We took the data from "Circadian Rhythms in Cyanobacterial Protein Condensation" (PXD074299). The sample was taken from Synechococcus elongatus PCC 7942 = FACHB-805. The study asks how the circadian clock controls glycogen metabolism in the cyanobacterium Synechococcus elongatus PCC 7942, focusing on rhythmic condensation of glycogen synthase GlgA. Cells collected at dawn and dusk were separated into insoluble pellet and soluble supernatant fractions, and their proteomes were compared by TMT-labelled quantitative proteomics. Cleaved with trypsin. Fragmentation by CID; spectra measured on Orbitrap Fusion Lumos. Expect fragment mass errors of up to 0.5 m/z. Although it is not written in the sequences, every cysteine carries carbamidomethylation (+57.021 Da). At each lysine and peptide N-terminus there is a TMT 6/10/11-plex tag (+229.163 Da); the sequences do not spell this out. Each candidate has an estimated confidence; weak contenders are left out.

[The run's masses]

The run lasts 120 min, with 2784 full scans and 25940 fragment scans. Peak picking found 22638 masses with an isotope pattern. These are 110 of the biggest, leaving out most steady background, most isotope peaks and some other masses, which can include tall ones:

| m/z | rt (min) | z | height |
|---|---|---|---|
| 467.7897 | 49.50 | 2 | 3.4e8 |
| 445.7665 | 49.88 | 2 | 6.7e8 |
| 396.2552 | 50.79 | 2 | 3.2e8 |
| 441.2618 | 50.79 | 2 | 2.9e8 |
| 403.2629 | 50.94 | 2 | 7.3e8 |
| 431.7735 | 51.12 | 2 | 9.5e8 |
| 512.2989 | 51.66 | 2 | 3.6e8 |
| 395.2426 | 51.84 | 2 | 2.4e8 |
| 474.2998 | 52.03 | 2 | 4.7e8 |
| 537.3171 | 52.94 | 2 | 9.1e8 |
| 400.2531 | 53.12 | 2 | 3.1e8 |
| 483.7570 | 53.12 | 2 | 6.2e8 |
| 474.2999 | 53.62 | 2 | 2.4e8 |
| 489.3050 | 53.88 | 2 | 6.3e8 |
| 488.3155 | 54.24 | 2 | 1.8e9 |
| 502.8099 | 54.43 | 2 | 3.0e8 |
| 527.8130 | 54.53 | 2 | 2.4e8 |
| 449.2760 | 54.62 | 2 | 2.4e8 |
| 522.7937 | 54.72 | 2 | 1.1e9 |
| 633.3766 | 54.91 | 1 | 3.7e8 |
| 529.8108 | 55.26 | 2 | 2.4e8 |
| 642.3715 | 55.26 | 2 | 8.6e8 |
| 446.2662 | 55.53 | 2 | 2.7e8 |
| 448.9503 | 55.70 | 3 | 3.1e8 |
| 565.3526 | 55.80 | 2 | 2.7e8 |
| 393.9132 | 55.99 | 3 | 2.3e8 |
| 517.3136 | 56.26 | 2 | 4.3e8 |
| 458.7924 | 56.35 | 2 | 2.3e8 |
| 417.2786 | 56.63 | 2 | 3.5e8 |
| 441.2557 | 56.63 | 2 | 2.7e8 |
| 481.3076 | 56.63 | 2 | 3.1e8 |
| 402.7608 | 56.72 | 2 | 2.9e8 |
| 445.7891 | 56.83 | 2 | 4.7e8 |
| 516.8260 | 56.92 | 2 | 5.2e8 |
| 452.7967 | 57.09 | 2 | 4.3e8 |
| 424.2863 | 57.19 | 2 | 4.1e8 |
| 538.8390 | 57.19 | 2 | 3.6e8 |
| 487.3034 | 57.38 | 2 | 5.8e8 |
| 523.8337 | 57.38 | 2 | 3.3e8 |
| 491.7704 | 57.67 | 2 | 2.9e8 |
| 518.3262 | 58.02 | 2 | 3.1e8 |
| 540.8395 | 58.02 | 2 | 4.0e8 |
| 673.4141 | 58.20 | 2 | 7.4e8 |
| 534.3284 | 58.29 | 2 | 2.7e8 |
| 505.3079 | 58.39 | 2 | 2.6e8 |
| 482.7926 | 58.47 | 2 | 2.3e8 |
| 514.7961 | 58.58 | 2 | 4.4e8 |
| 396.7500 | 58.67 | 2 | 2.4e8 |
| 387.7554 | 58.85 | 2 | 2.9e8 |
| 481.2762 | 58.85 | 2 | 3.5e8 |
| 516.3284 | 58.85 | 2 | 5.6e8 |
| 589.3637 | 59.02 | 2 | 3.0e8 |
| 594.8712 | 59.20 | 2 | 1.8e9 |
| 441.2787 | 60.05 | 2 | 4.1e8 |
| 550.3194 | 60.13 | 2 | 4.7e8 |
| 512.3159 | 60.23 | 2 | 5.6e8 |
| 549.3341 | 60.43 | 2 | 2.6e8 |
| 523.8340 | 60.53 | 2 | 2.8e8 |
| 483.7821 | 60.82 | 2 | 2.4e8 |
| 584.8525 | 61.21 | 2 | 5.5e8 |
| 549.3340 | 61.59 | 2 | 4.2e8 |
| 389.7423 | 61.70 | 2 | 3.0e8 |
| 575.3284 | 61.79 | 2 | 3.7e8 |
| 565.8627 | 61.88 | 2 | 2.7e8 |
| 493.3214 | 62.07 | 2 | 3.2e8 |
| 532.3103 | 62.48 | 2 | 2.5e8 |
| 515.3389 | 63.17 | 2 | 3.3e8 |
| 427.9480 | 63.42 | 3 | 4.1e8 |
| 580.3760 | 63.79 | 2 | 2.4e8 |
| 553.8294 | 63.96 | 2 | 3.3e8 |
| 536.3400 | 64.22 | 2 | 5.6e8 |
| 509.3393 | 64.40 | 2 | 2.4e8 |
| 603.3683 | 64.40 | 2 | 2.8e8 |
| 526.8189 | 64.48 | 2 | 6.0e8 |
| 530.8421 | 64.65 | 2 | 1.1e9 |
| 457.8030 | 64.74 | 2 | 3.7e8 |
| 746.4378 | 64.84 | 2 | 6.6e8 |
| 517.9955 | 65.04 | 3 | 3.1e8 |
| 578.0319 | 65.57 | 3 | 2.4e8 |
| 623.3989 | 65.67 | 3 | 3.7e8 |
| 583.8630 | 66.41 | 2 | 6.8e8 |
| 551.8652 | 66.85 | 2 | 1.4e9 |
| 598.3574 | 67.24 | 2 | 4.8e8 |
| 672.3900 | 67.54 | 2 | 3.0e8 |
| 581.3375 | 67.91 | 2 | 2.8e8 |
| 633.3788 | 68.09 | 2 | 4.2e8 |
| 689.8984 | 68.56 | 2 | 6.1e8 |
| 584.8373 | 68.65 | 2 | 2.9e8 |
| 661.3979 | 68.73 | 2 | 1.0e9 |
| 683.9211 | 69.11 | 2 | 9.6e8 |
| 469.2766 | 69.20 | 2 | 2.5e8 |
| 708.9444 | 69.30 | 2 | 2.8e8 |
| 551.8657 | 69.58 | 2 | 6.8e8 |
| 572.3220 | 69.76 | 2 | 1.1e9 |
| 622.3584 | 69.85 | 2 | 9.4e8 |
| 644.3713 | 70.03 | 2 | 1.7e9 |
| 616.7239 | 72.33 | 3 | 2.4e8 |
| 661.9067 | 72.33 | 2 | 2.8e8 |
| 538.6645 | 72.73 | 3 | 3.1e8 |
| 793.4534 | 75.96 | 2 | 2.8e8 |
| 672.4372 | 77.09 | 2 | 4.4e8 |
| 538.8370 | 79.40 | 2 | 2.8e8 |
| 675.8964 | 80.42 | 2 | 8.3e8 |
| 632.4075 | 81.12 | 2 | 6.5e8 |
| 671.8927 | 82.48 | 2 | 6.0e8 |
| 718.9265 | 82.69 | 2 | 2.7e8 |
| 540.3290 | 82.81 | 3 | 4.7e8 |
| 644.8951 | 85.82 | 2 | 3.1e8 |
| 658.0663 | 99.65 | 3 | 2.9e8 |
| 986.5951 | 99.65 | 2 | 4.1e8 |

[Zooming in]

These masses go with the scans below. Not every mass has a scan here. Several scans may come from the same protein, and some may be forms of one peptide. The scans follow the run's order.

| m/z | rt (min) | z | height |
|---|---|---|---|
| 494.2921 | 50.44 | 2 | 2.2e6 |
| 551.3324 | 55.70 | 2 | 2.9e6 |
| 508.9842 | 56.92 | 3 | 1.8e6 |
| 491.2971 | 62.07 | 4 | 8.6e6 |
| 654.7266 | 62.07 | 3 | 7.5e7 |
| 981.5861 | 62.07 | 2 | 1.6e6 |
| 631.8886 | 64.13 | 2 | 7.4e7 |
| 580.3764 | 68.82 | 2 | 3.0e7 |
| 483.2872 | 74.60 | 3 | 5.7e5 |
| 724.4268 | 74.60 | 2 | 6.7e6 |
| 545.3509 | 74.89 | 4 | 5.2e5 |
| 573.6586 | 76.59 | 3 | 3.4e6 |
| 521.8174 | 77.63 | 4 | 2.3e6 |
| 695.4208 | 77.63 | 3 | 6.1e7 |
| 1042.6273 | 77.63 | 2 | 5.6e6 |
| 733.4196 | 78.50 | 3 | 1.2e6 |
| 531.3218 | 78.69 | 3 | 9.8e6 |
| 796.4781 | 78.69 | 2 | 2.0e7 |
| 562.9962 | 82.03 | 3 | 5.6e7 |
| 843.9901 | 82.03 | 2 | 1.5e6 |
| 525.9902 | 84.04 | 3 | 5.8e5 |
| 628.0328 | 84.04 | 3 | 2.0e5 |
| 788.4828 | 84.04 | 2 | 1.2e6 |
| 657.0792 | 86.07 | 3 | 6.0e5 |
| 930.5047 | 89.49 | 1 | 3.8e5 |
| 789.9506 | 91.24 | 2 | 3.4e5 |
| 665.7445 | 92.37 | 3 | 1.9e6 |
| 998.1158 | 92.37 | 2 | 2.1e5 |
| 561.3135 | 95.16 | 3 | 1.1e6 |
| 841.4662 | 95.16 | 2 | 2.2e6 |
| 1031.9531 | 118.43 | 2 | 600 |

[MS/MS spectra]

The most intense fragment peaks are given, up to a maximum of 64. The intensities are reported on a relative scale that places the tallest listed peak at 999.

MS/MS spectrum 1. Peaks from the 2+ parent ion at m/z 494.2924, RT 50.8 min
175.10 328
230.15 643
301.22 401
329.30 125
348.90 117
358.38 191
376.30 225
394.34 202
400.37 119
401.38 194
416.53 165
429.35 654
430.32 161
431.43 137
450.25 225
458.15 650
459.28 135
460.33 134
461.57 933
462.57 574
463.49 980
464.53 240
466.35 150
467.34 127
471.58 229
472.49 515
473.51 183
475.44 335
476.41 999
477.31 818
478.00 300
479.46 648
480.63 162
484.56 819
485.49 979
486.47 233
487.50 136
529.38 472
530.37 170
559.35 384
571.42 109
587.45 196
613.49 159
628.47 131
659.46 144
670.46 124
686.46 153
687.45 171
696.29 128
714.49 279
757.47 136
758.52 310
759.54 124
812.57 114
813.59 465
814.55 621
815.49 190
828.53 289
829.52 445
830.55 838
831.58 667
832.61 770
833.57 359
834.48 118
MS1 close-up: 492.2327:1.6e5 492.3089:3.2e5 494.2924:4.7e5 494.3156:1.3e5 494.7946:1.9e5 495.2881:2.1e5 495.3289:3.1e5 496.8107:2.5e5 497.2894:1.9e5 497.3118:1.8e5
Ion assignments:
m/z 485.49: prec-18(2+)
m/z 429.35: b2
m/z 813.59: b6
m/z 301.22: b1
m/z 559.35: y5
m/z 175.10: y1
m/z 714.49: b5
m/z 401.38: a2
m/z 687.45: y6
m/z 430.32: b2 isotope
m/z 613.49: b4
Matches:
  AQPSTVR - secure
Protein: Magnesium-protoporphyrin IX monomethyl ester [oxidative] cyclase (acsF, Q31LY2)

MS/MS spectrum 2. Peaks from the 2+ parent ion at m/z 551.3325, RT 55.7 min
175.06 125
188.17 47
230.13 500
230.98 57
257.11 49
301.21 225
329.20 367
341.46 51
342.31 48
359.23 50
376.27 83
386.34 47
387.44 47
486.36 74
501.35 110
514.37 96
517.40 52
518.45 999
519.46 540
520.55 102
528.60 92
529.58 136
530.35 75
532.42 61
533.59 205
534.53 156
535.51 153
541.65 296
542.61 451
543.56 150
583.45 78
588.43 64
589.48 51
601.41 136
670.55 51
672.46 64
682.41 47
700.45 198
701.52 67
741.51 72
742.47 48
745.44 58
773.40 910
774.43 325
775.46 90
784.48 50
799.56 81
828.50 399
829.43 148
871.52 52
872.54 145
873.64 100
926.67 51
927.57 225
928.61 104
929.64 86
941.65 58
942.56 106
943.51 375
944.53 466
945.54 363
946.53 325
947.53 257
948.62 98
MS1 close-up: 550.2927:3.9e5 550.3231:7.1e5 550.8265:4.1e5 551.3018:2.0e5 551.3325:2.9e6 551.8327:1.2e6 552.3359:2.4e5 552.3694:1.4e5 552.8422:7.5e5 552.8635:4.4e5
Ion assignments:
m/z 773.40: y7
m/z 542.61: prec-18(2+)
m/z 828.50: b6
m/z 329.20: b1
m/z 774.43: y7 isotope
m/z 927.57: b7
m/z 301.21: a1
m/z 700.45: b5
m/z 829.43: b6 isotope
m/z 601.41: b4
m/z 175.06: y1
m/z 501.35: y4
m/z 928.61: b7 isotope
m/z 514.37: b3
m/z 583.45: b4-18
m/z 486.36: a3
m/z 701.52: b5 isotope
m/z 672.46: a5
m/z 588.43: y5
m/z 257.11: y2-17
m/z 682.41: b5-18
m/z 387.44: y7(2+)
m/z 386.34: b2
Matches:
  VGQSVQVR - secure
Protein: Secretion protein HlyD (Synpcc7942_1870, Q31M19)

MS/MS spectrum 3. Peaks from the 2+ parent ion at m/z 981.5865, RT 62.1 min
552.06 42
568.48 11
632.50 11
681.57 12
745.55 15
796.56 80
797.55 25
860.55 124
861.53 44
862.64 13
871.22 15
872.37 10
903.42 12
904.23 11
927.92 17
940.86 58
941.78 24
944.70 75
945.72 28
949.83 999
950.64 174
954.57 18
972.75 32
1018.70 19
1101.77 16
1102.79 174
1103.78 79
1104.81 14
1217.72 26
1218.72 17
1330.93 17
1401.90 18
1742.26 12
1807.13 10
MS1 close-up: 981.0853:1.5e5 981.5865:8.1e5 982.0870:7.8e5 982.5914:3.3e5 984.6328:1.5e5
Ion assignments:
m/z 1102.79: y6
m/z 860.55: b6
m/z 1103.78: y6 isotope
m/z 944.70: y4
m/z 861.53: b6 isotope
m/z 552.06: y6(2+)
m/z 972.75: prec-18(2+)
m/z 945.72: y4 isotope
m/z 1217.72: y7
m/z 1018.70: b8
m/z 1218.72: y7 isotope
m/z 745.55: b5
Matches:
  AM(+15.99)IALDGTPNKK - probable
Protein: Enolase (eno, Q31QJ8)

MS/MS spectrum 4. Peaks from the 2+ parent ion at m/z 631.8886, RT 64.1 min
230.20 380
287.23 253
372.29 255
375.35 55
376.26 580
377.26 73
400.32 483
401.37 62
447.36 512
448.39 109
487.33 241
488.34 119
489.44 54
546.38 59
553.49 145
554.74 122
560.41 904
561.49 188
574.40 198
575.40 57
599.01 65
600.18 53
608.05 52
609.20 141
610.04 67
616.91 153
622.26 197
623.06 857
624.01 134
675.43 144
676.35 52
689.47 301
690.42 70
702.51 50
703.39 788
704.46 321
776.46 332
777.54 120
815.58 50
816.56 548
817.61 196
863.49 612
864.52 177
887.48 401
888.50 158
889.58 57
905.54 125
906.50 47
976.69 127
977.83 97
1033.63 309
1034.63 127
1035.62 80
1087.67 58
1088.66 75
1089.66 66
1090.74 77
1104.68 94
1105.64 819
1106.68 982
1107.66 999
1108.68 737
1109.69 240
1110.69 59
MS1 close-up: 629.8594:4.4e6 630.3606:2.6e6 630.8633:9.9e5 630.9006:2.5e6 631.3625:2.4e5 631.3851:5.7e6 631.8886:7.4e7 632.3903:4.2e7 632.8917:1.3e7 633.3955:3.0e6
Ion assignments:
m/z 560.41: y3
m/z 623.06: prec-18(2+)
m/z 703.39: b5
m/z 863.49: y6
m/z 376.26: y1
m/z 816.56: b6
m/z 447.36: y2
m/z 400.32: b2
m/z 887.48: b7
m/z 776.46: y5
m/z 704.46: b5 isotope
m/z 689.47: y4
m/z 372.29: a2
m/z 287.23: b1
m/z 487.33: b3
m/z 574.40: b4
m/z 817.61: b6 isotope
m/z 561.49: y3 isotope
m/z 864.52: y6 isotope
m/z 888.50: b7 isotope
m/z 675.43: a5
m/z 976.69: y7
m/z 777.54: y5 isotope
m/z 448.39: y2 isotope
m/z 977.83: y7 isotope
m/z 377.26: y1 isotope
m/z 690.42: y4 isotope
m/z 401.37: b2 isotope
m/z 546.38: a4
m/z 575.40: b4 isotope
Matches:
  GLSSELAK - secure
Protein: Nucleotide-binding protein Synpcc7942_0865 (Synpcc7942_0865, Q31PX4)

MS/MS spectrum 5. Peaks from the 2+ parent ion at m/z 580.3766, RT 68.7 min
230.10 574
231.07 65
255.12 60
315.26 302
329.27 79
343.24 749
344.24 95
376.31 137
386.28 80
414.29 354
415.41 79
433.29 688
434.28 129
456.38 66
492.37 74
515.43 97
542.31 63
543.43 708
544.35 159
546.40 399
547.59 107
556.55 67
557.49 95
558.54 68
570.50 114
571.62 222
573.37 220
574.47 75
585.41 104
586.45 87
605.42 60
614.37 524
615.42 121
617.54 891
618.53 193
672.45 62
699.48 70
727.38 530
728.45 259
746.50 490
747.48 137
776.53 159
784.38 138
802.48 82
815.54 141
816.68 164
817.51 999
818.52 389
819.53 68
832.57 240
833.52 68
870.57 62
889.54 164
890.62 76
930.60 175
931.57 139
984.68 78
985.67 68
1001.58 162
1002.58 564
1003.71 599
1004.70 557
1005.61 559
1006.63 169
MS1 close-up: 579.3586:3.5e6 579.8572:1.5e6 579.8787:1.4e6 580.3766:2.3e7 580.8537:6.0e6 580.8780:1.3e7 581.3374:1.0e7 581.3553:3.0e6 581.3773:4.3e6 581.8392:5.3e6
Ion assignments:
m/z 817.51: y6
m/z 617.54: y4
m/z 343.24: b1
m/z 543.43: b3
m/z 433.29: y2
m/z 727.38: b5
m/z 614.37: b4
m/z 746.50: y5
m/z 546.40: y3
m/z 818.52: y6 isotope
m/z 414.29: b2
m/z 315.26: a1
m/z 571.62: prec-18(2+)
m/z 618.53: y4 isotope
m/z 544.35: b3 isotope
m/z 784.38: b6
m/z 747.48: y5 isotope
m/z 376.31: y1
m/z 434.28: y2 isotope
m/z 615.42: b4 isotope
m/z 547.59: y3 isotope
m/z 515.43: a3
m/z 386.28: a2
m/z 415.41: b2 isotope
m/z 699.48: a5
Matches:
  LAEALGK - favoured
  LAEAIGK - outside chance
Protein: PBS lyase HEAT-like repeat (Synpcc7942_1721, Q31MG8)

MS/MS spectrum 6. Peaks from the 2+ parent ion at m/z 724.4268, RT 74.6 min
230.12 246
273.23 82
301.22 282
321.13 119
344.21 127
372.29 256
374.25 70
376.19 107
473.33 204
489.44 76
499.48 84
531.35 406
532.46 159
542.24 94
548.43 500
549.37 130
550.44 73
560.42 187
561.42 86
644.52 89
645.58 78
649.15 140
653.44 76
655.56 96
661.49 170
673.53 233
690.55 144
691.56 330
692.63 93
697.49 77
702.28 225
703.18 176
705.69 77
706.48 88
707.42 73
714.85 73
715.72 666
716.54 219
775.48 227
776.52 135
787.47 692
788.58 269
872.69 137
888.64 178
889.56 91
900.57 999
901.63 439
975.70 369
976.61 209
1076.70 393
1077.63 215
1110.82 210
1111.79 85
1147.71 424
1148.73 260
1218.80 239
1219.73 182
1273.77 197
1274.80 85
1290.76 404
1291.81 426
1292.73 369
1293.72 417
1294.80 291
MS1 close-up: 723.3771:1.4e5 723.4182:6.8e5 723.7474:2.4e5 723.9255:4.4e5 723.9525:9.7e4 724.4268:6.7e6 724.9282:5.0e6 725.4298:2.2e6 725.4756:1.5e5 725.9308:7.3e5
Ion assignments:
m/z 900.57: b7
m/z 787.47: b6
m/z 715.72: prec-18(2+)
m/z 548.43: y4
m/z 901.63: b7 isotope
m/z 1147.71: y10
m/z 531.35: y4-17
m/z 1076.70: y9
m/z 975.70: y8
m/z 301.22: b1
m/z 788.58: b6 isotope
m/z 1148.73: y10 isotope
m/z 372.29: b2
m/z 673.53: b5
m/z 775.48: y6
m/z 1077.63: y9 isotope
m/z 1110.82: b9
m/z 976.61: y8 isotope
m/z 473.33: b3
m/z 1273.77: b10
m/z 560.42: b4
m/z 888.64: y7
m/z 661.49: y5
m/z 532.46: y4-17 isotope
m/z 776.52: y6 isotope
m/z 549.37: y4 isotope
m/z 344.21: a2
m/z 321.13: y2-17
m/z 889.56: y7 isotope
m/z 561.42: b4 isotope
m/z 1274.80: b10 isotope
m/z 1111.79: b9 isotope
m/z 273.23: a1
Matches:
  AATSLNLPLYR - secure
Protein: Enolase (eno, Q31QJ8)

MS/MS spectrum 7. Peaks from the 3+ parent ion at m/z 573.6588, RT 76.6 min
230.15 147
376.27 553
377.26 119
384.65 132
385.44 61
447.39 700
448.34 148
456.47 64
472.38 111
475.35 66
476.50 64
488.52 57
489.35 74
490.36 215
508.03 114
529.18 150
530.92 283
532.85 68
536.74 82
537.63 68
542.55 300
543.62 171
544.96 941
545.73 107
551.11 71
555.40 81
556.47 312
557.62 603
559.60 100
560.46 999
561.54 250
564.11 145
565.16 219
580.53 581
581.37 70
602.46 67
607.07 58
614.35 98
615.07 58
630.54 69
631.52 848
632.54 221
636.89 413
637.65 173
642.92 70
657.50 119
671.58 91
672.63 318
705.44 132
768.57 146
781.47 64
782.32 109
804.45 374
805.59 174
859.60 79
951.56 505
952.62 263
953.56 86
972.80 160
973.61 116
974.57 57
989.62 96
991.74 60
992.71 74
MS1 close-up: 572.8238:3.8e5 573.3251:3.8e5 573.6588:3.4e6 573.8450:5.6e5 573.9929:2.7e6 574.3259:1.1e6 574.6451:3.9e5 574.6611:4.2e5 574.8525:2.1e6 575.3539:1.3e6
Ion assignments:
m/z 560.46: y3
m/z 544.96: b7(2+)
m/z 631.52: y4
m/z 447.39: y2
m/z 580.53: b8(2+)
m/z 376.27: y1
m/z 951.56: b6
m/z 804.45: b5
m/z 672.63: b10(2+)
m/z 542.55: y3-18
m/z 952.62: b6 isotope
m/z 561.54: y3 isotope
m/z 632.54: y4 isotope
m/z 805.59: b5 isotope
m/z 768.57: y5
m/z 705.44: b4
m/z 377.26: y1 isotope
m/z 508.03: y7(2+)
Matches:
  W(+31.99)GAEVFHALAK - probable
Protein: Enolase (eno, Q31QJ8)

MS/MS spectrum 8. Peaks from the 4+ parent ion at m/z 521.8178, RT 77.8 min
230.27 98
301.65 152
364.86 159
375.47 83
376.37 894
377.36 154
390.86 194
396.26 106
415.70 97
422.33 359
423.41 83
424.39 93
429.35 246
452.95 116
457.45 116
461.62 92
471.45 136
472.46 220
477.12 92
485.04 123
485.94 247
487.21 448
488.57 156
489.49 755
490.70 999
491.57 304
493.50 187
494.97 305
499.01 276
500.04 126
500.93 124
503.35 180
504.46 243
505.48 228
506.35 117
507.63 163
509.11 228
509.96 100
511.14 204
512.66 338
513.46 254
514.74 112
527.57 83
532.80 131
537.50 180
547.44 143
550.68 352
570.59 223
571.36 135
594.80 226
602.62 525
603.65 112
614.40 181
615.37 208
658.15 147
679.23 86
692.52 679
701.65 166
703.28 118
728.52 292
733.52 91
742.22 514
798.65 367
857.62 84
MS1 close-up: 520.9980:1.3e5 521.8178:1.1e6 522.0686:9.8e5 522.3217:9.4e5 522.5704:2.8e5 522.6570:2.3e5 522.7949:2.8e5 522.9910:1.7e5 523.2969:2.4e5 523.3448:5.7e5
Ion assignments:
m/z 376.37: y1
m/z 489.49: y2
m/z 692.52: b12(2+)
m/z 602.62: y3
m/z 742.22: b13(2+)
m/z 798.65: b14(2+)
m/z 550.68: y9(2+)
m/z 728.52: b5
m/z 472.46: y7(2+) or y2-17
m/z 615.37: b4
m/z 614.40: y10(2+)
m/z 701.65: y4
m/z 377.36: y1 isotope
m/z 471.45: b2 or y2-18
m/z 603.65: y3 isotope
m/z 679.23: y11(2+)
m/z 857.62: b6
Matches:
  LQSGIEQGVGNAVLIK - secure
Protein: Enolase (eno, Q31QJ8)

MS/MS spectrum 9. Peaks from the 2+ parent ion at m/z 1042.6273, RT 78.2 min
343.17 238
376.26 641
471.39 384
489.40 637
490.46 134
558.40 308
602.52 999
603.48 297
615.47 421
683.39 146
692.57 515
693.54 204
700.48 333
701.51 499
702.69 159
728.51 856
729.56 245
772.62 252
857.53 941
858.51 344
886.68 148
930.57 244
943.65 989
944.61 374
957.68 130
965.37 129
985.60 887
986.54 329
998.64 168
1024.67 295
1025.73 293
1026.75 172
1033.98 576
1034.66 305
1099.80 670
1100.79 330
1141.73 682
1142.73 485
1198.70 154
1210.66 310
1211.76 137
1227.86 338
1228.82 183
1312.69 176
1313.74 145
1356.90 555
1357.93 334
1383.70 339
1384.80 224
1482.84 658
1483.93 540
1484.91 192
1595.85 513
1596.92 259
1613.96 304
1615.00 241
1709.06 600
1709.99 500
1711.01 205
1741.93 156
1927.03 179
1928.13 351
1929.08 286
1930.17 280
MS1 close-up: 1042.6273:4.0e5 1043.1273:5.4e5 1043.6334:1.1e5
The same neutral mass as scan 8, in a different charge state and at about the same time. Shared peaks include that scan's b4, b5, b6, y1, y2, y3 and y4.
Ion assignments:
m/z 602.52: y3
m/z 943.65: y7
m/z 857.53: b6
m/z 985.60: b7
m/z 728.51: b5
m/z 1141.73: b9
m/z 1099.80: y9
m/z 1482.84: b13
m/z 376.26: y1
m/z 489.40: y2
m/z 1709.06: b15
m/z 1033.98: prec-18(2+)
m/z 1356.90: y11
m/z 1483.93: b13 isotope
m/z 1595.85: b14
m/z 1709.99: b15 isotope
m/z 701.51: y4
m/z 1142.73: b9 isotope
m/z 615.47: b4
m/z 471.39: b2
m/z 944.61: y7 isotope
m/z 858.51: b6 isotope
m/z 1383.70: b12
m/z 1227.86: y10
m/z 1357.93: y11 isotope
m/z 700.48: a5
m/z 1100.79: y9 isotope
m/z 986.54: b7 isotope
m/z 558.40: b3
m/z 1613.96: y14
m/z 603.48: y3 isotope
m/z 1024.67: b8-18
m/z 772.62: y5
m/z 729.56: b5 isotope
m/z 1615.00: y14 isotope
m/z 343.17: b1
m/z 1384.80: b12 isotope
m/z 1228.82: y10 isotope
m/z 1312.69: b11
m/z 702.69: y4 isotope
m/z 1741.93: y15
m/z 1198.70: b10
m/z 886.68: y6
m/z 1313.74: b11 isotope
m/z 490.46: y2 isotope
m/z 957.68: a7
Matches:
  LQSGIEQGVGNAVLIK - secure
Protein: Enolase (eno, Q31QJ8)

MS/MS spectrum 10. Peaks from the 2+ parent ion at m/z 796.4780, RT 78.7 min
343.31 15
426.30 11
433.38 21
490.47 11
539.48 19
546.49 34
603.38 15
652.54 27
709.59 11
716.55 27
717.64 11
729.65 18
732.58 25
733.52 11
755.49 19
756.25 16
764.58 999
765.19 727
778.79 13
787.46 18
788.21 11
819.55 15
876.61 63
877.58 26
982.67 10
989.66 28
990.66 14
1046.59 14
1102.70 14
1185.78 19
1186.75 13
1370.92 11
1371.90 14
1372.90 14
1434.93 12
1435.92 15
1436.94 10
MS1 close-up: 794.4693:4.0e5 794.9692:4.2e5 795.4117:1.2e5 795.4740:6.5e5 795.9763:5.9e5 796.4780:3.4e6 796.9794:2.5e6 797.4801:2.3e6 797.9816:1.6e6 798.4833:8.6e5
Ion assignments:
m/z 876.61: y7
m/z 546.49: y3
m/z 989.66: y8
m/z 716.55: b4
m/z 877.58: y7 isotope
m/z 732.58: y5
m/z 433.38: y2
m/z 990.66: y8 isotope
m/z 717.64: b4 isotope
m/z 733.52: y5 isotope
Matches:
  LM(+15.99)LLGSGELGK - probable
Protein: Formate-dependent phosphoribosylglycinamide formyltransferase (purT, Q31QP9)

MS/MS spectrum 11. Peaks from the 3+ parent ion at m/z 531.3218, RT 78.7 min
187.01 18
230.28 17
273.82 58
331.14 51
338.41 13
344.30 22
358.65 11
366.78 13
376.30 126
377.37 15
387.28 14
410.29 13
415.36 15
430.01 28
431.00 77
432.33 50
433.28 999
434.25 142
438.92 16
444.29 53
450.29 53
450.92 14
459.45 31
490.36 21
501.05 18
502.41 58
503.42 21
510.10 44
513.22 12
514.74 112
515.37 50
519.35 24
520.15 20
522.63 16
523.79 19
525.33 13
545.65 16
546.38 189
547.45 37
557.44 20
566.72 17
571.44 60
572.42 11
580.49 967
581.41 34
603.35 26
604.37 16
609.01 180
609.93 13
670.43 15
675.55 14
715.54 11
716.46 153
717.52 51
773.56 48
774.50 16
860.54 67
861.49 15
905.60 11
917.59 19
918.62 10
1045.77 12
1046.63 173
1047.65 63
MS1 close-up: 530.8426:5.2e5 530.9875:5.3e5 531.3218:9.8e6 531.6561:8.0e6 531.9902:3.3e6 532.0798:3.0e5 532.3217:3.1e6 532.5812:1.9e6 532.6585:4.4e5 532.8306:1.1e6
The same neutral mass as scan 10, at another charge and at about the same time. The peaks in common include scan 10's b4, y2 and y3.
Ion assignments:
m/z 433.28: y2
m/z 580.49: b9(2+)
m/z 546.38: y3
m/z 609.01: b10(2+)
m/z 1046.63: b8
m/z 716.46: b4
m/z 434.25: y2 isotope
m/z 376.30: y1
m/z 514.74: b8-18(2+)
m/z 431.00: b6(2+)
m/z 860.54: b6
m/z 1047.65: b8 isotope
m/z 571.44: b9-18(2+)
m/z 273.82: y3(2+)
m/z 450.29: b7-18(2+)
m/z 717.52: b4 isotope
m/z 773.56: b5
m/z 547.45: y3 isotope
m/z 459.45: b7(2+)
m/z 603.35: b3
m/z 490.36: b2
m/z 917.59: b7
m/z 774.50: b5 isotope
m/z 861.49: b6 isotope
m/z 377.37: y1 isotope
m/z 918.62: b7 isotope
Matches:
  LM(+15.99)LLGSGELGK - secure
Protein: Formate-dependent phosphoribosylglycinamide formyltransferase (purT, Q31QP9)

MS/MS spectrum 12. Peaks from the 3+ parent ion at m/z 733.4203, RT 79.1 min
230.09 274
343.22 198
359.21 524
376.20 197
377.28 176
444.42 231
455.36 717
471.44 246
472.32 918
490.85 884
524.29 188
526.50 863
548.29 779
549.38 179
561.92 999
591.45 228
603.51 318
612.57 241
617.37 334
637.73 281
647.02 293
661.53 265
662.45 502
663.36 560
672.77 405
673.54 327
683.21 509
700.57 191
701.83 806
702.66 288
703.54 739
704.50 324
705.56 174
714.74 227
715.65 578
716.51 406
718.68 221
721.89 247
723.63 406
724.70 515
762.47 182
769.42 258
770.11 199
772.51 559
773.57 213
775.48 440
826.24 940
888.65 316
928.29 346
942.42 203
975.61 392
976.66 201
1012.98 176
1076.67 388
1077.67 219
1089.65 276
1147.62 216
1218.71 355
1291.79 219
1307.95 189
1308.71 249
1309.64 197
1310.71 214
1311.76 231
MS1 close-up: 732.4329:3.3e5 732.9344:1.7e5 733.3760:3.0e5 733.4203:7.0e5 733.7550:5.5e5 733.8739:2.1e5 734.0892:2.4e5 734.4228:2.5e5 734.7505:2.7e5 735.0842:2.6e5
Relative to scan 6, the neutral mass is about 750.40 Da heavier. Shared peaks include scan 6's y4, y5, y6, y7, y8, y9 and y10. Shifted by that mass: that scan's b4 to 1310.71 (b12 here).
Ion assignments:
m/z 561.92: b10(2+)
m/z 826.24: b15(2+)
m/z 490.85: b8(2+)
m/z 526.50: b9(2+)
m/z 548.29: y4
m/z 703.54: b13-18(2+)
m/z 455.36: b7(2+)
m/z 772.51: b6
m/z 775.48: y6
m/z 975.61: y8
m/z 1076.67: y9
m/z 1218.71: y11
m/z 603.51: b11-18(2+)
m/z 888.65: y7
m/z 647.02: b12-18(2+)
m/z 661.53: y5
m/z 769.42: b14(2+)
m/z 612.57: b11(2+)
m/z 1077.67: y9 isotope
m/z 1147.62: y10
m/z 1310.71: b12
m/z 773.57: b6 isotope
m/z 976.66: y8 isotope
m/z 549.38: y4 isotope
m/z 1012.98: b18(2+)
Matches:
  VSLATAHAAATSLNLPLYR - secure
Protein: Enolase (eno, Q31QJ8)

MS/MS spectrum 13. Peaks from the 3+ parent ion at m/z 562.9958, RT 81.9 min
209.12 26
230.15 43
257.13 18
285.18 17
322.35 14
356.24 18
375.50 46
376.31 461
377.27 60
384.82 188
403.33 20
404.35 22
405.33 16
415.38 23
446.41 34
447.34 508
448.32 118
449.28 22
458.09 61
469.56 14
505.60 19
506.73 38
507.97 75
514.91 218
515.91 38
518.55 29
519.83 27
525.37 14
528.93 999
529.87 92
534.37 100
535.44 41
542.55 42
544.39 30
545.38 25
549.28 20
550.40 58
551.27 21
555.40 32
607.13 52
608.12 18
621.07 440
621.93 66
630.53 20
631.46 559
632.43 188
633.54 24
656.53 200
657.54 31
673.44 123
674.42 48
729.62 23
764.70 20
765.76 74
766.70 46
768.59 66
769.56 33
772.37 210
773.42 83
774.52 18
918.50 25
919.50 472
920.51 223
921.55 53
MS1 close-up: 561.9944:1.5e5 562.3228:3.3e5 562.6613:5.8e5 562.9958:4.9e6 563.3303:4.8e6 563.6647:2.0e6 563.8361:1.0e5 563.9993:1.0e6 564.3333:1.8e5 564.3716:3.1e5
Against scan 7, this peptide measures about 31.99 Da lighter. Shared peaks include that scan's y1, y2, y4, y5 and y7(2+). Shifted by that mass, divided by the ion's charge: that scan's b4 to 673.44, b5 to 772.37, b6 to 919.50, b7(2+) to 528.93, b10(2+) to 656.53.
Ion assignments:
m/z 528.93: b7(2+)
m/z 631.46: y4
m/z 447.34: y2
m/z 919.50: b6
m/z 376.31: y1
m/z 621.07: b9(2+)
m/z 920.51: b6 isotope
m/z 772.37: b5
m/z 656.53: b10(2+)
m/z 384.82: y5(2+)
m/z 632.43: y4 isotope
m/z 673.44: b4
m/z 448.32: y2 isotope
m/z 773.42: b5 isotope
m/z 507.97: y7(2+)
m/z 768.59: y5
m/z 377.27: y1 isotope
m/z 674.42: b4 isotope
m/z 769.56: y5 isotope
m/z 544.39: b3
Matches:
  WGAEVFHALAK - secure
Protein: Enolase (eno, Q31QJ8)

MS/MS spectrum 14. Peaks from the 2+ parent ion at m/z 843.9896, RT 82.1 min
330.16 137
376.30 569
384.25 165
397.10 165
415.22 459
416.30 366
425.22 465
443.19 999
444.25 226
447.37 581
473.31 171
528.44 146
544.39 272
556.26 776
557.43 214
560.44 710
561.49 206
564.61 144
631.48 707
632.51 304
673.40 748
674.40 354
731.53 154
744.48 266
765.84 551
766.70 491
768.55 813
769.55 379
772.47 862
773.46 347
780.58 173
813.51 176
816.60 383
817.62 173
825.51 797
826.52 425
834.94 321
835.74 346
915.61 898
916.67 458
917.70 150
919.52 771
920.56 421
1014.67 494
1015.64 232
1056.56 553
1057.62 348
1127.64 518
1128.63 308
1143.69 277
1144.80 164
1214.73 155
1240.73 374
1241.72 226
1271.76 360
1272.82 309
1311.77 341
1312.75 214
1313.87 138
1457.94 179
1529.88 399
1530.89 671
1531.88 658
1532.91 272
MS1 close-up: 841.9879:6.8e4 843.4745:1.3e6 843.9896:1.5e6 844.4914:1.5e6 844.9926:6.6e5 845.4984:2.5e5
The same neutral mass as scan 13, at another charge and at about the same time. The peaks in common include scan 13's b3, b4, b5, b6, y1, y2, y4 and y5.
Ion assignments:
m/z 915.61: y6
m/z 772.47: b5
m/z 768.55: y5
m/z 919.52: b6
m/z 673.40: b4
m/z 560.44: y3
m/z 631.48: y4
m/z 447.37: y2
m/z 376.30: y1
m/z 1056.56: b7
m/z 1127.64: b8
m/z 1014.67: y7
m/z 916.67: y6 isotope
m/z 920.56: b6 isotope
m/z 769.55: y5 isotope
m/z 1240.73: b9
m/z 1271.76: y10
m/z 674.40: b4 isotope
m/z 1057.62: b7 isotope
m/z 773.46: b5 isotope
m/z 1311.77: b10
m/z 834.94: prec-18(2+)
m/z 1272.82: y10 isotope
m/z 1128.63: b8 isotope
m/z 632.51: y4 isotope
m/z 1143.69: y8
m/z 544.39: b3
m/z 744.48: a5
m/z 1015.64: y7 isotope
m/z 1241.72: b9 isotope
m/z 1312.75: b10 isotope
m/z 561.49: y3 isotope
m/z 473.31: b2
m/z 1144.80: y8 isotope
m/z 1214.73: y9
m/z 564.61: b8(2+)
Matches:
  WGAEVFHALAK - secure
Protein: Enolase (eno, Q31QJ8)

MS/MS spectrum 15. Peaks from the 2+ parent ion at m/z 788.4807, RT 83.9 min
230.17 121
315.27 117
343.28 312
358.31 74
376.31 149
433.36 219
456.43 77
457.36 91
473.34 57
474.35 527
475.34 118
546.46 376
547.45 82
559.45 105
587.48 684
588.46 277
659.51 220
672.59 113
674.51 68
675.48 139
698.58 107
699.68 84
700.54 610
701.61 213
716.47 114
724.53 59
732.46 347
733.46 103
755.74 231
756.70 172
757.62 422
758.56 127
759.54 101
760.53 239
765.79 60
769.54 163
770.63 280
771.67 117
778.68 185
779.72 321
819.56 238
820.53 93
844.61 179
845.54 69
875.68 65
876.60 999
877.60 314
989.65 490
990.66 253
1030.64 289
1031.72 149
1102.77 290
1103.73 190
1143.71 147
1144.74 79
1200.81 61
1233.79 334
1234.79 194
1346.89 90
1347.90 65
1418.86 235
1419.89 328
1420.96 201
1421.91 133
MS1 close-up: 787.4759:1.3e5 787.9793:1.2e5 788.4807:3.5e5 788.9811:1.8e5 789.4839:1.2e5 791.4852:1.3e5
Relative to scan 10, this peptide measures about 15.99 Da lighter. The peaks in common include scan 10's y2, y3, y5, y7 and y8. Moved by the same mass: that scan's b4 to 700.54.
Ion assignments:
m/z 876.60: y7
m/z 587.48: b3
m/z 700.54: b4
m/z 474.35: b2
m/z 989.65: y8
m/z 757.62: b5
m/z 546.46: y3
m/z 732.46: y5
m/z 1233.79: y10
m/z 779.72: prec-18(2+)
m/z 877.60: y7 isotope
m/z 343.28: b1
m/z 1102.77: y9
m/z 1030.64: b8
m/z 588.46: b3 isotope
m/z 990.66: y8 isotope
m/z 819.56: y6
m/z 433.36: y2
m/z 701.61: b4 isotope
m/z 1234.79: y10 isotope
m/z 1103.73: y9 isotope
m/z 844.61: b6
m/z 376.31: y1
m/z 1031.72: b8 isotope
m/z 1143.71: b9
m/z 675.48: y4
m/z 758.56: b5 isotope
m/z 475.34: b2 isotope
m/z 315.27: a1
m/z 672.59: a4
m/z 559.45: a3
m/z 733.46: y5 isotope
m/z 820.53: y6 isotope
m/z 457.36: b2-17
m/z 547.45: y3 isotope
m/z 1144.74: b9 isotope
m/z 456.43: b2-18
m/z 358.31: y1-18
m/z 845.54: b6 isotope
m/z 1200.81: b10
Matches:
  LMLLGSGELGK - secure
Protein: Formate-dependent phosphoribosylglycinamide formyltransferase (purT, Q31QP9)

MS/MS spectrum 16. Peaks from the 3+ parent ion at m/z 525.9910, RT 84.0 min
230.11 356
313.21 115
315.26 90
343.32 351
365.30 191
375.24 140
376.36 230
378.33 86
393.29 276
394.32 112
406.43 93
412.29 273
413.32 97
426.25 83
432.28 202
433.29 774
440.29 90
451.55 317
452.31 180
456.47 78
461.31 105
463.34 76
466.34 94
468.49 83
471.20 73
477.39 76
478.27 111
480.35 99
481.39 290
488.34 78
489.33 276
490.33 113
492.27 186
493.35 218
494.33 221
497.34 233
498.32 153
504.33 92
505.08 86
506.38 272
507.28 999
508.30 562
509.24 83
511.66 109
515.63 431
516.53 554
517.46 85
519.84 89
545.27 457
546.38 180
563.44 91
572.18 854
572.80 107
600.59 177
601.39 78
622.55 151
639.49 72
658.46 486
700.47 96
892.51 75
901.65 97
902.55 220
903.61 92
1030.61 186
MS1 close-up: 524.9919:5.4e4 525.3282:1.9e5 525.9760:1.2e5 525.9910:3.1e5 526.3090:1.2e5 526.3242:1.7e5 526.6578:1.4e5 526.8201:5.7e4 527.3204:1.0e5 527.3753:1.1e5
Same neutral mass as scan 15, at another charge and at about the same time. Recurring here: that scan's b1, b4, b8, y1 and y2.
Ion assignments:
m/z 572.18: b9(2+)
m/z 433.29: y2
m/z 658.46: y4-17
m/z 515.63: b8(2+)
m/z 343.32: b1
m/z 451.55: b7(2+)
m/z 376.36: y1
m/z 1030.61: b8
m/z 901.65: b7
m/z 700.47: b4
m/z 315.26: a1
m/z 456.47: b2-18
Matches:
  LMLLGSGELGK - probable
Protein: Formate-dependent phosphoribosylglycinamide formyltransferase (purT, Q31QP9)

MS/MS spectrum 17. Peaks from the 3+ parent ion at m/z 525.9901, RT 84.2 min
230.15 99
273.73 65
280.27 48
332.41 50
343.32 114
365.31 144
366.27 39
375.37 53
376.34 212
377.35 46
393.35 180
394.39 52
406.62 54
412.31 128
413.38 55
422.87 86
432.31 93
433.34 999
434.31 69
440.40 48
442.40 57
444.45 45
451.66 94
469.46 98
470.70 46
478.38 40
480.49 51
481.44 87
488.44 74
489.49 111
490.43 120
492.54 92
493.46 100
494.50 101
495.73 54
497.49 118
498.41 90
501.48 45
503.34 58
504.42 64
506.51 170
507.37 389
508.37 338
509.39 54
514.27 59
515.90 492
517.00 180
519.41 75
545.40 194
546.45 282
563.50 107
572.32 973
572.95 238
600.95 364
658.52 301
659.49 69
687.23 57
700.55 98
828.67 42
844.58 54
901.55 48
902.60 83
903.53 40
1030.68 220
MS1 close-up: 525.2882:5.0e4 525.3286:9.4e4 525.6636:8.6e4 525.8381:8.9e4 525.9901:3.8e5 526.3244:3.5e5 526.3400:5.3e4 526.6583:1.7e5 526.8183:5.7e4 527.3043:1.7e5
The same neutral mass as scan 15, at another charge and at about the same time. Recurring here: scan 15's b1, b4, b6, b8, y1, y2 and y3.
Ion assignments:
m/z 433.34: y2
m/z 572.32: b9(2+)
m/z 515.90: b8(2+)
m/z 600.95: b10(2+)
m/z 546.45: y3
m/z 1030.68: b8
m/z 376.34: y1
m/z 343.32: b1
m/z 563.50: b9-18(2+)
m/z 700.55: b4
m/z 451.66: b7(2+)
m/z 422.87: b6(2+)
m/z 434.31: y2 isotope
m/z 273.73: y3(2+)
m/z 442.40: b7-18(2+)
m/z 844.58: b6
m/z 901.55: b7
m/z 377.35: y1 isotope
Matches:
  LMLLGSGELGK - secure
Protein: Formate-dependent phosphoribosylglycinamide formyltransferase (purT, Q31QP9)

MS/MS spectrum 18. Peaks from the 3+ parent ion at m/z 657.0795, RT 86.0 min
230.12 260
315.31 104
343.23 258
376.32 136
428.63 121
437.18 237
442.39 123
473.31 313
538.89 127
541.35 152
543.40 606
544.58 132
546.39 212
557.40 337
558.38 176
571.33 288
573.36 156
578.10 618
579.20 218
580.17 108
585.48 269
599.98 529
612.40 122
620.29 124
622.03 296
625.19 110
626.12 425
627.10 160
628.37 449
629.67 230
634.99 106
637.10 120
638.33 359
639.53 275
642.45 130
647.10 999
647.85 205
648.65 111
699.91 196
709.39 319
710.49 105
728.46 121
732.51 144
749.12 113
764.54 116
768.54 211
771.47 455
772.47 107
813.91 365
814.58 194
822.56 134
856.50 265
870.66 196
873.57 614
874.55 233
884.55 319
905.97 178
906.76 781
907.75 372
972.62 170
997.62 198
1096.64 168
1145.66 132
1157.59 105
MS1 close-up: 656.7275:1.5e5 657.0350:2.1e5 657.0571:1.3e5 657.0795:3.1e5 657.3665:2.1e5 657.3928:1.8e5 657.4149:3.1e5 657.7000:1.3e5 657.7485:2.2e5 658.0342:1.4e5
Ion assignments:
m/z 873.57: y5
m/z 543.40: a3 or y7(2+)
m/z 599.98: y8(2+)
m/z 771.47: b5
m/z 813.91: y12(2+)
m/z 884.55: b6
m/z 473.31: y2
m/z 571.33: b3
m/z 343.23: b1
m/z 874.55: y5 isotope
m/z 997.62: b7
m/z 699.91: y10(2+)
m/z 972.62: y6
m/z 1096.64: b8
m/z 376.32: y1
m/z 642.45: b4
m/z 442.39: b2
m/z 612.40: y3-17
m/z 764.54: y11(2+)
m/z 749.12: b11(2+)
m/z 772.47: b5 isotope
m/z 315.31: a1 or y3(2+)
Matches:
  IVEAELLVPFRPK - secure
Protein: Uncharacterized protein (Synpcc7942_2002, Q31LN7)

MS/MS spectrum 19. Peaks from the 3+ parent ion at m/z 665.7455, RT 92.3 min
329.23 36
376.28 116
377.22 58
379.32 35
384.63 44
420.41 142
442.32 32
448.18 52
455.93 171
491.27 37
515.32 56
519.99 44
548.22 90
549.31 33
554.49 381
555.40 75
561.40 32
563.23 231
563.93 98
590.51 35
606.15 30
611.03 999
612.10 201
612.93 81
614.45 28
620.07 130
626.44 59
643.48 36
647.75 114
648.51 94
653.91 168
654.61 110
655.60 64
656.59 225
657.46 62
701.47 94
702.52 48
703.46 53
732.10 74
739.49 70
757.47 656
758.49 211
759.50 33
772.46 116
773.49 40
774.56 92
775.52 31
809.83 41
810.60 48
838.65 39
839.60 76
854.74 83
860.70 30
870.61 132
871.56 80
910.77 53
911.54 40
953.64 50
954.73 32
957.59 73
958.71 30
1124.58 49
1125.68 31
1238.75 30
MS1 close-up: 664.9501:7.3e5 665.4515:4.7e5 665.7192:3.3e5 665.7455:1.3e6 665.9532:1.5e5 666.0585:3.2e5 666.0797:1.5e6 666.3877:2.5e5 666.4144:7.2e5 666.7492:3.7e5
Ion assignments:
m/z 611.03: b10-18(2+)
m/z 757.47: y7
m/z 554.49: b9-18(2+)
m/z 563.23: b9(2+)
m/z 758.49: y7 isotope
m/z 455.93: b7(2+)
m/z 420.41: b6(2+)
m/z 870.61: y8
m/z 620.07: b10(2+)
m/z 774.56: b13(2+)
m/z 871.56: y8 isotope
m/z 839.60: b6
m/z 957.59: y9
m/z 739.49: y7-18
m/z 910.77: b7
m/z 448.18: y4
m/z 519.99: b8(2+)
m/z 643.48: y6-17
m/z 561.40: y5
m/z 860.70: b15(2+)
m/z 1238.75: b10
m/z 958.71: y9 isotope
m/z 614.45: y12(2+)
Matches:
  LAQLLAAQSIPVLATTR - secure
Protein: NAD-dependent epimerase/dehydratase domain-containing protein (Synpcc7942_0222, Q31RR5)

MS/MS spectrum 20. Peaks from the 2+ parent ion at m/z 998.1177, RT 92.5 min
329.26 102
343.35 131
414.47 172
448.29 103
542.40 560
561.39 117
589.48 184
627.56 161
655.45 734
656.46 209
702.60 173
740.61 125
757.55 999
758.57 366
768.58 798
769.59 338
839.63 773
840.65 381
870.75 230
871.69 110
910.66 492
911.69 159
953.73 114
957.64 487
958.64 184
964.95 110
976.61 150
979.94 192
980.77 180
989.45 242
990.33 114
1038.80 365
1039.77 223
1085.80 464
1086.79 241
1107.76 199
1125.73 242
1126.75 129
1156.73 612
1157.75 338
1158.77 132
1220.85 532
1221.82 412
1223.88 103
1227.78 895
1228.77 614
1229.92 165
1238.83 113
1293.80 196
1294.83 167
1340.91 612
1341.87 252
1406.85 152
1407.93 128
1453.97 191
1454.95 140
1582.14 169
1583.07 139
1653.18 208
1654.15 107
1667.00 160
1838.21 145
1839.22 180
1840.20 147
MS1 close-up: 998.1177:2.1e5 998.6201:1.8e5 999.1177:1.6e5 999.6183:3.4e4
The same neutral mass as scan 19, at another charge and at about the same time. Shared peaks include scan 19's b6, b7, b10, y4, y5, y7, y8 and y9.
Ion assignments:
m/z 757.55: y7
m/z 1227.78: y12
m/z 768.58: b5
m/z 839.63: b6
m/z 655.45: b4
m/z 1228.77: y12 isotope
m/z 1156.73: y11
m/z 1340.91: y13
m/z 542.40: b3
m/z 1220.85: b10-18
m/z 910.66: b7
m/z 957.64: y9
m/z 1085.80: y10
m/z 1221.82: b10-18 isotope
m/z 840.65: b6 isotope
m/z 758.57: y7 isotope
m/z 1038.80: b8
m/z 1157.75: y11 isotope
m/z 769.59: b5 isotope
m/z 1341.87: y13 isotope
m/z 1125.73: b9
m/z 989.45: prec-18(2+)
m/z 1086.79: y10 isotope
m/z 870.75: y8
m/z 1039.77: b8 isotope
m/z 656.46: b4 isotope
m/z 1653.18: y16
m/z 1107.76: b9-18
m/z 1453.97: y14
m/z 958.64: y9 isotope
m/z 414.47: b2
m/z 1582.14: y15
m/z 627.56: a4
m/z 911.69: b7 isotope
m/z 1454.95: y14 isotope
m/z 1583.07: y15 isotope
m/z 343.35: b1
m/z 1126.75: b9 isotope
m/z 740.61: a5
m/z 561.39: y5
m/z 1238.83: b10
m/z 871.69: y8 isotope
m/z 1654.15: y16 isotope
m/z 448.29: y4
Matches:
  LAQLLAAQSIPVLATTR - probable
Protein: NAD-dependent epimerase/dehydratase domain-containing protein (Synpcc7942_0222, Q31RR5)

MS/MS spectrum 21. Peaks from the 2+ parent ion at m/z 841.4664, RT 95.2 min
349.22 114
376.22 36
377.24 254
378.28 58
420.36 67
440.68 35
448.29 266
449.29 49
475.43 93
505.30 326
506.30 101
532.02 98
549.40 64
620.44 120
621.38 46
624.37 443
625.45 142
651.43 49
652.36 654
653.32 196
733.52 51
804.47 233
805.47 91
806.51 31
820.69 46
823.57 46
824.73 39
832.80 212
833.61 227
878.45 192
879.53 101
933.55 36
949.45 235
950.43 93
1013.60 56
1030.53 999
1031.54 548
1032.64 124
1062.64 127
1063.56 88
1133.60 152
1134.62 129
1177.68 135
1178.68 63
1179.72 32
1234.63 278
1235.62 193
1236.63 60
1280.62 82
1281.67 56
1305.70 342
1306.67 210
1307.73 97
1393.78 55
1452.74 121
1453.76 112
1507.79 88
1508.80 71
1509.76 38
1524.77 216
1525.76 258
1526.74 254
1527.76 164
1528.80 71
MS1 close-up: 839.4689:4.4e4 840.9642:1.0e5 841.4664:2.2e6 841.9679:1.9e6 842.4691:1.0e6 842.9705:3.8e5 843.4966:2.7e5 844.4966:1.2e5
Ion assignments:
m/z 1030.53: y9
m/z 652.36: b4
m/z 1031.54: y9 isotope
m/z 624.37: a4
m/z 1305.70: y12
m/z 505.30: b3
m/z 1234.63: y11
m/z 448.29: b2
m/z 377.24: b1
m/z 949.45: b7
m/z 804.47: y7
m/z 1306.67: y12 isotope
m/z 653.32: b4 isotope
m/z 1235.62: y11 isotope
m/z 878.45: b6
m/z 1133.60: b9
m/z 1177.68: y10
m/z 1134.62: b9 isotope
m/z 1062.64: b8
m/z 620.44: y5
m/z 349.22: a1
m/z 879.53: b6 isotope
m/z 506.30: b3 isotope
m/z 950.43: b7 isotope
m/z 805.47: y7 isotope
m/z 1507.79: b12
m/z 1063.56: b8 isotope
m/z 1280.62: b10
m/z 1508.80: b12 isotope
m/z 420.36: a2
m/z 549.40: y4
m/z 1178.68: y10 isotope
m/z 378.28: b1 isotope
m/z 1013.60: y9-17
m/z 1281.67: b10 isotope
m/z 1393.78: b11
m/z 733.52: y6
m/z 449.29: b2 isotope
m/z 621.38: y5 isotope
m/z 933.55: y8
Matches:
  FAGFPEAIAFLNR - secure
Protein: 4a-hydroxytetrahydrobiopterin dehydratase (Synpcc7942_1636, Q31MQ3)

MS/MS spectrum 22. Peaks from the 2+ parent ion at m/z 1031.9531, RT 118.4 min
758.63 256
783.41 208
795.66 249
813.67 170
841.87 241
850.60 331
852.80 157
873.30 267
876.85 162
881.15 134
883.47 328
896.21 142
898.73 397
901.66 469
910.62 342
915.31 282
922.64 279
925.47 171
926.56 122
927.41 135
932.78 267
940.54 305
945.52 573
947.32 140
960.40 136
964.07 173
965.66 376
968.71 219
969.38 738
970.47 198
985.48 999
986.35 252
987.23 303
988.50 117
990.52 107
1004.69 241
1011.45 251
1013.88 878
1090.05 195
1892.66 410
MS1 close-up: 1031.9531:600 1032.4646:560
Ion assignments: nothing assigned
Matches: no reliable match

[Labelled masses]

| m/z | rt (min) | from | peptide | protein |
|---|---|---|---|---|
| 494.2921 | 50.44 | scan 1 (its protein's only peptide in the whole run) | AQPSTVR | acsF (rests on one peptide) |
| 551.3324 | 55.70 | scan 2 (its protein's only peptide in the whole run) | VGQSVQVR | Secretion protein HlyD (Q31M19) (rests on one peptide) |
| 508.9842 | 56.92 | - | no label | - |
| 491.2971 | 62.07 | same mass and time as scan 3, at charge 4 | AM(+15.99)IALDGTPNKK | eno |
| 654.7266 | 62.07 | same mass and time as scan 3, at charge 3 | AM(+15.99)IALDGTPNKK | eno |
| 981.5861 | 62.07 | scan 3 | AM(+15.99)IALDGTPNKK | eno |
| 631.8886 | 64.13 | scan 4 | GLSSELAK | Synpcc7942_0865 |
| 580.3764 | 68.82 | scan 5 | LAEALGK (I or L uncertain) | PBS lyase HEAT-like repeat (Q31MG8) |
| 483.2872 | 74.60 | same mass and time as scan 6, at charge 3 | AATSLNLPLYR | eno |
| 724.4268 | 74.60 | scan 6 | AATSLNLPLYR | eno |
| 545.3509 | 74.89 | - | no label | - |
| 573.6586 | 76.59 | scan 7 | W(+31.99)GAEVFHALAK | eno |
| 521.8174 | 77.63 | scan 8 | LQSGIEQGVGNAVLIK | eno |
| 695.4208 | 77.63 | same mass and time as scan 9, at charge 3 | LQSGIEQGVGNAVLIK | eno |
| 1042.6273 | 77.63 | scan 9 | LQSGIEQGVGNAVLIK | eno |
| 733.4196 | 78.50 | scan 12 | VSLATAHAAATSLNLPLYR | eno |
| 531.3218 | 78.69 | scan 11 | LM(+15.99)LLGSGELGK | purT |
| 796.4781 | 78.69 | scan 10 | LM(+15.99)LLGSGELGK | purT |
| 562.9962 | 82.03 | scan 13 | WGAEVFHALAK | eno |
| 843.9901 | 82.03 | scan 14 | WGAEVFHALAK | eno |
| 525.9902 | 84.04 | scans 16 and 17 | LMLLGSGELGK | purT |
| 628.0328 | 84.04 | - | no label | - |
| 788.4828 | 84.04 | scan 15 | LMLLGSGELGK | purT |
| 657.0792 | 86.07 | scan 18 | IVEAELLVPFRPK | Uncharacterized protein (Q31LN7) |
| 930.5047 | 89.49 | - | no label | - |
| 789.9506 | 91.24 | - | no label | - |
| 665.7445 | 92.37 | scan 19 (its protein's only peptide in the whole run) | LAQLLAAQSIPVLATTR | NAD-dependent epimerase/dehydratase domain-containing protein (Q31RR5) (rests on one peptide) |
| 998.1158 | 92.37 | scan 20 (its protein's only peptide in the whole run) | LAQLLAAQSIPVLATTR | NAD-dependent epimerase/dehydratase domain-containing protein (Q31RR5) (rests on one peptide) |
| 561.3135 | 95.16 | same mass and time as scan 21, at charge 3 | FAGFPEAIAFLNR | 4a-hydroxytetrahydrobiopterin dehydratase (Q31MQ3) |
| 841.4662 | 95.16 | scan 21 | FAGFPEAIAFLNR | 4a-hydroxytetrahydrobiopterin dehydratase (Q31MQ3) |
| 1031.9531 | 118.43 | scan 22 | no label | - |

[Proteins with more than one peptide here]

- Scans 3, 6, 7, 8, 9, 12, 13 and 14: 5 peptides of Enolase (eno, Q31QJ8). These scans cover residues 97-108, 118-136, 185-195 and 324-339 of its 430 residues.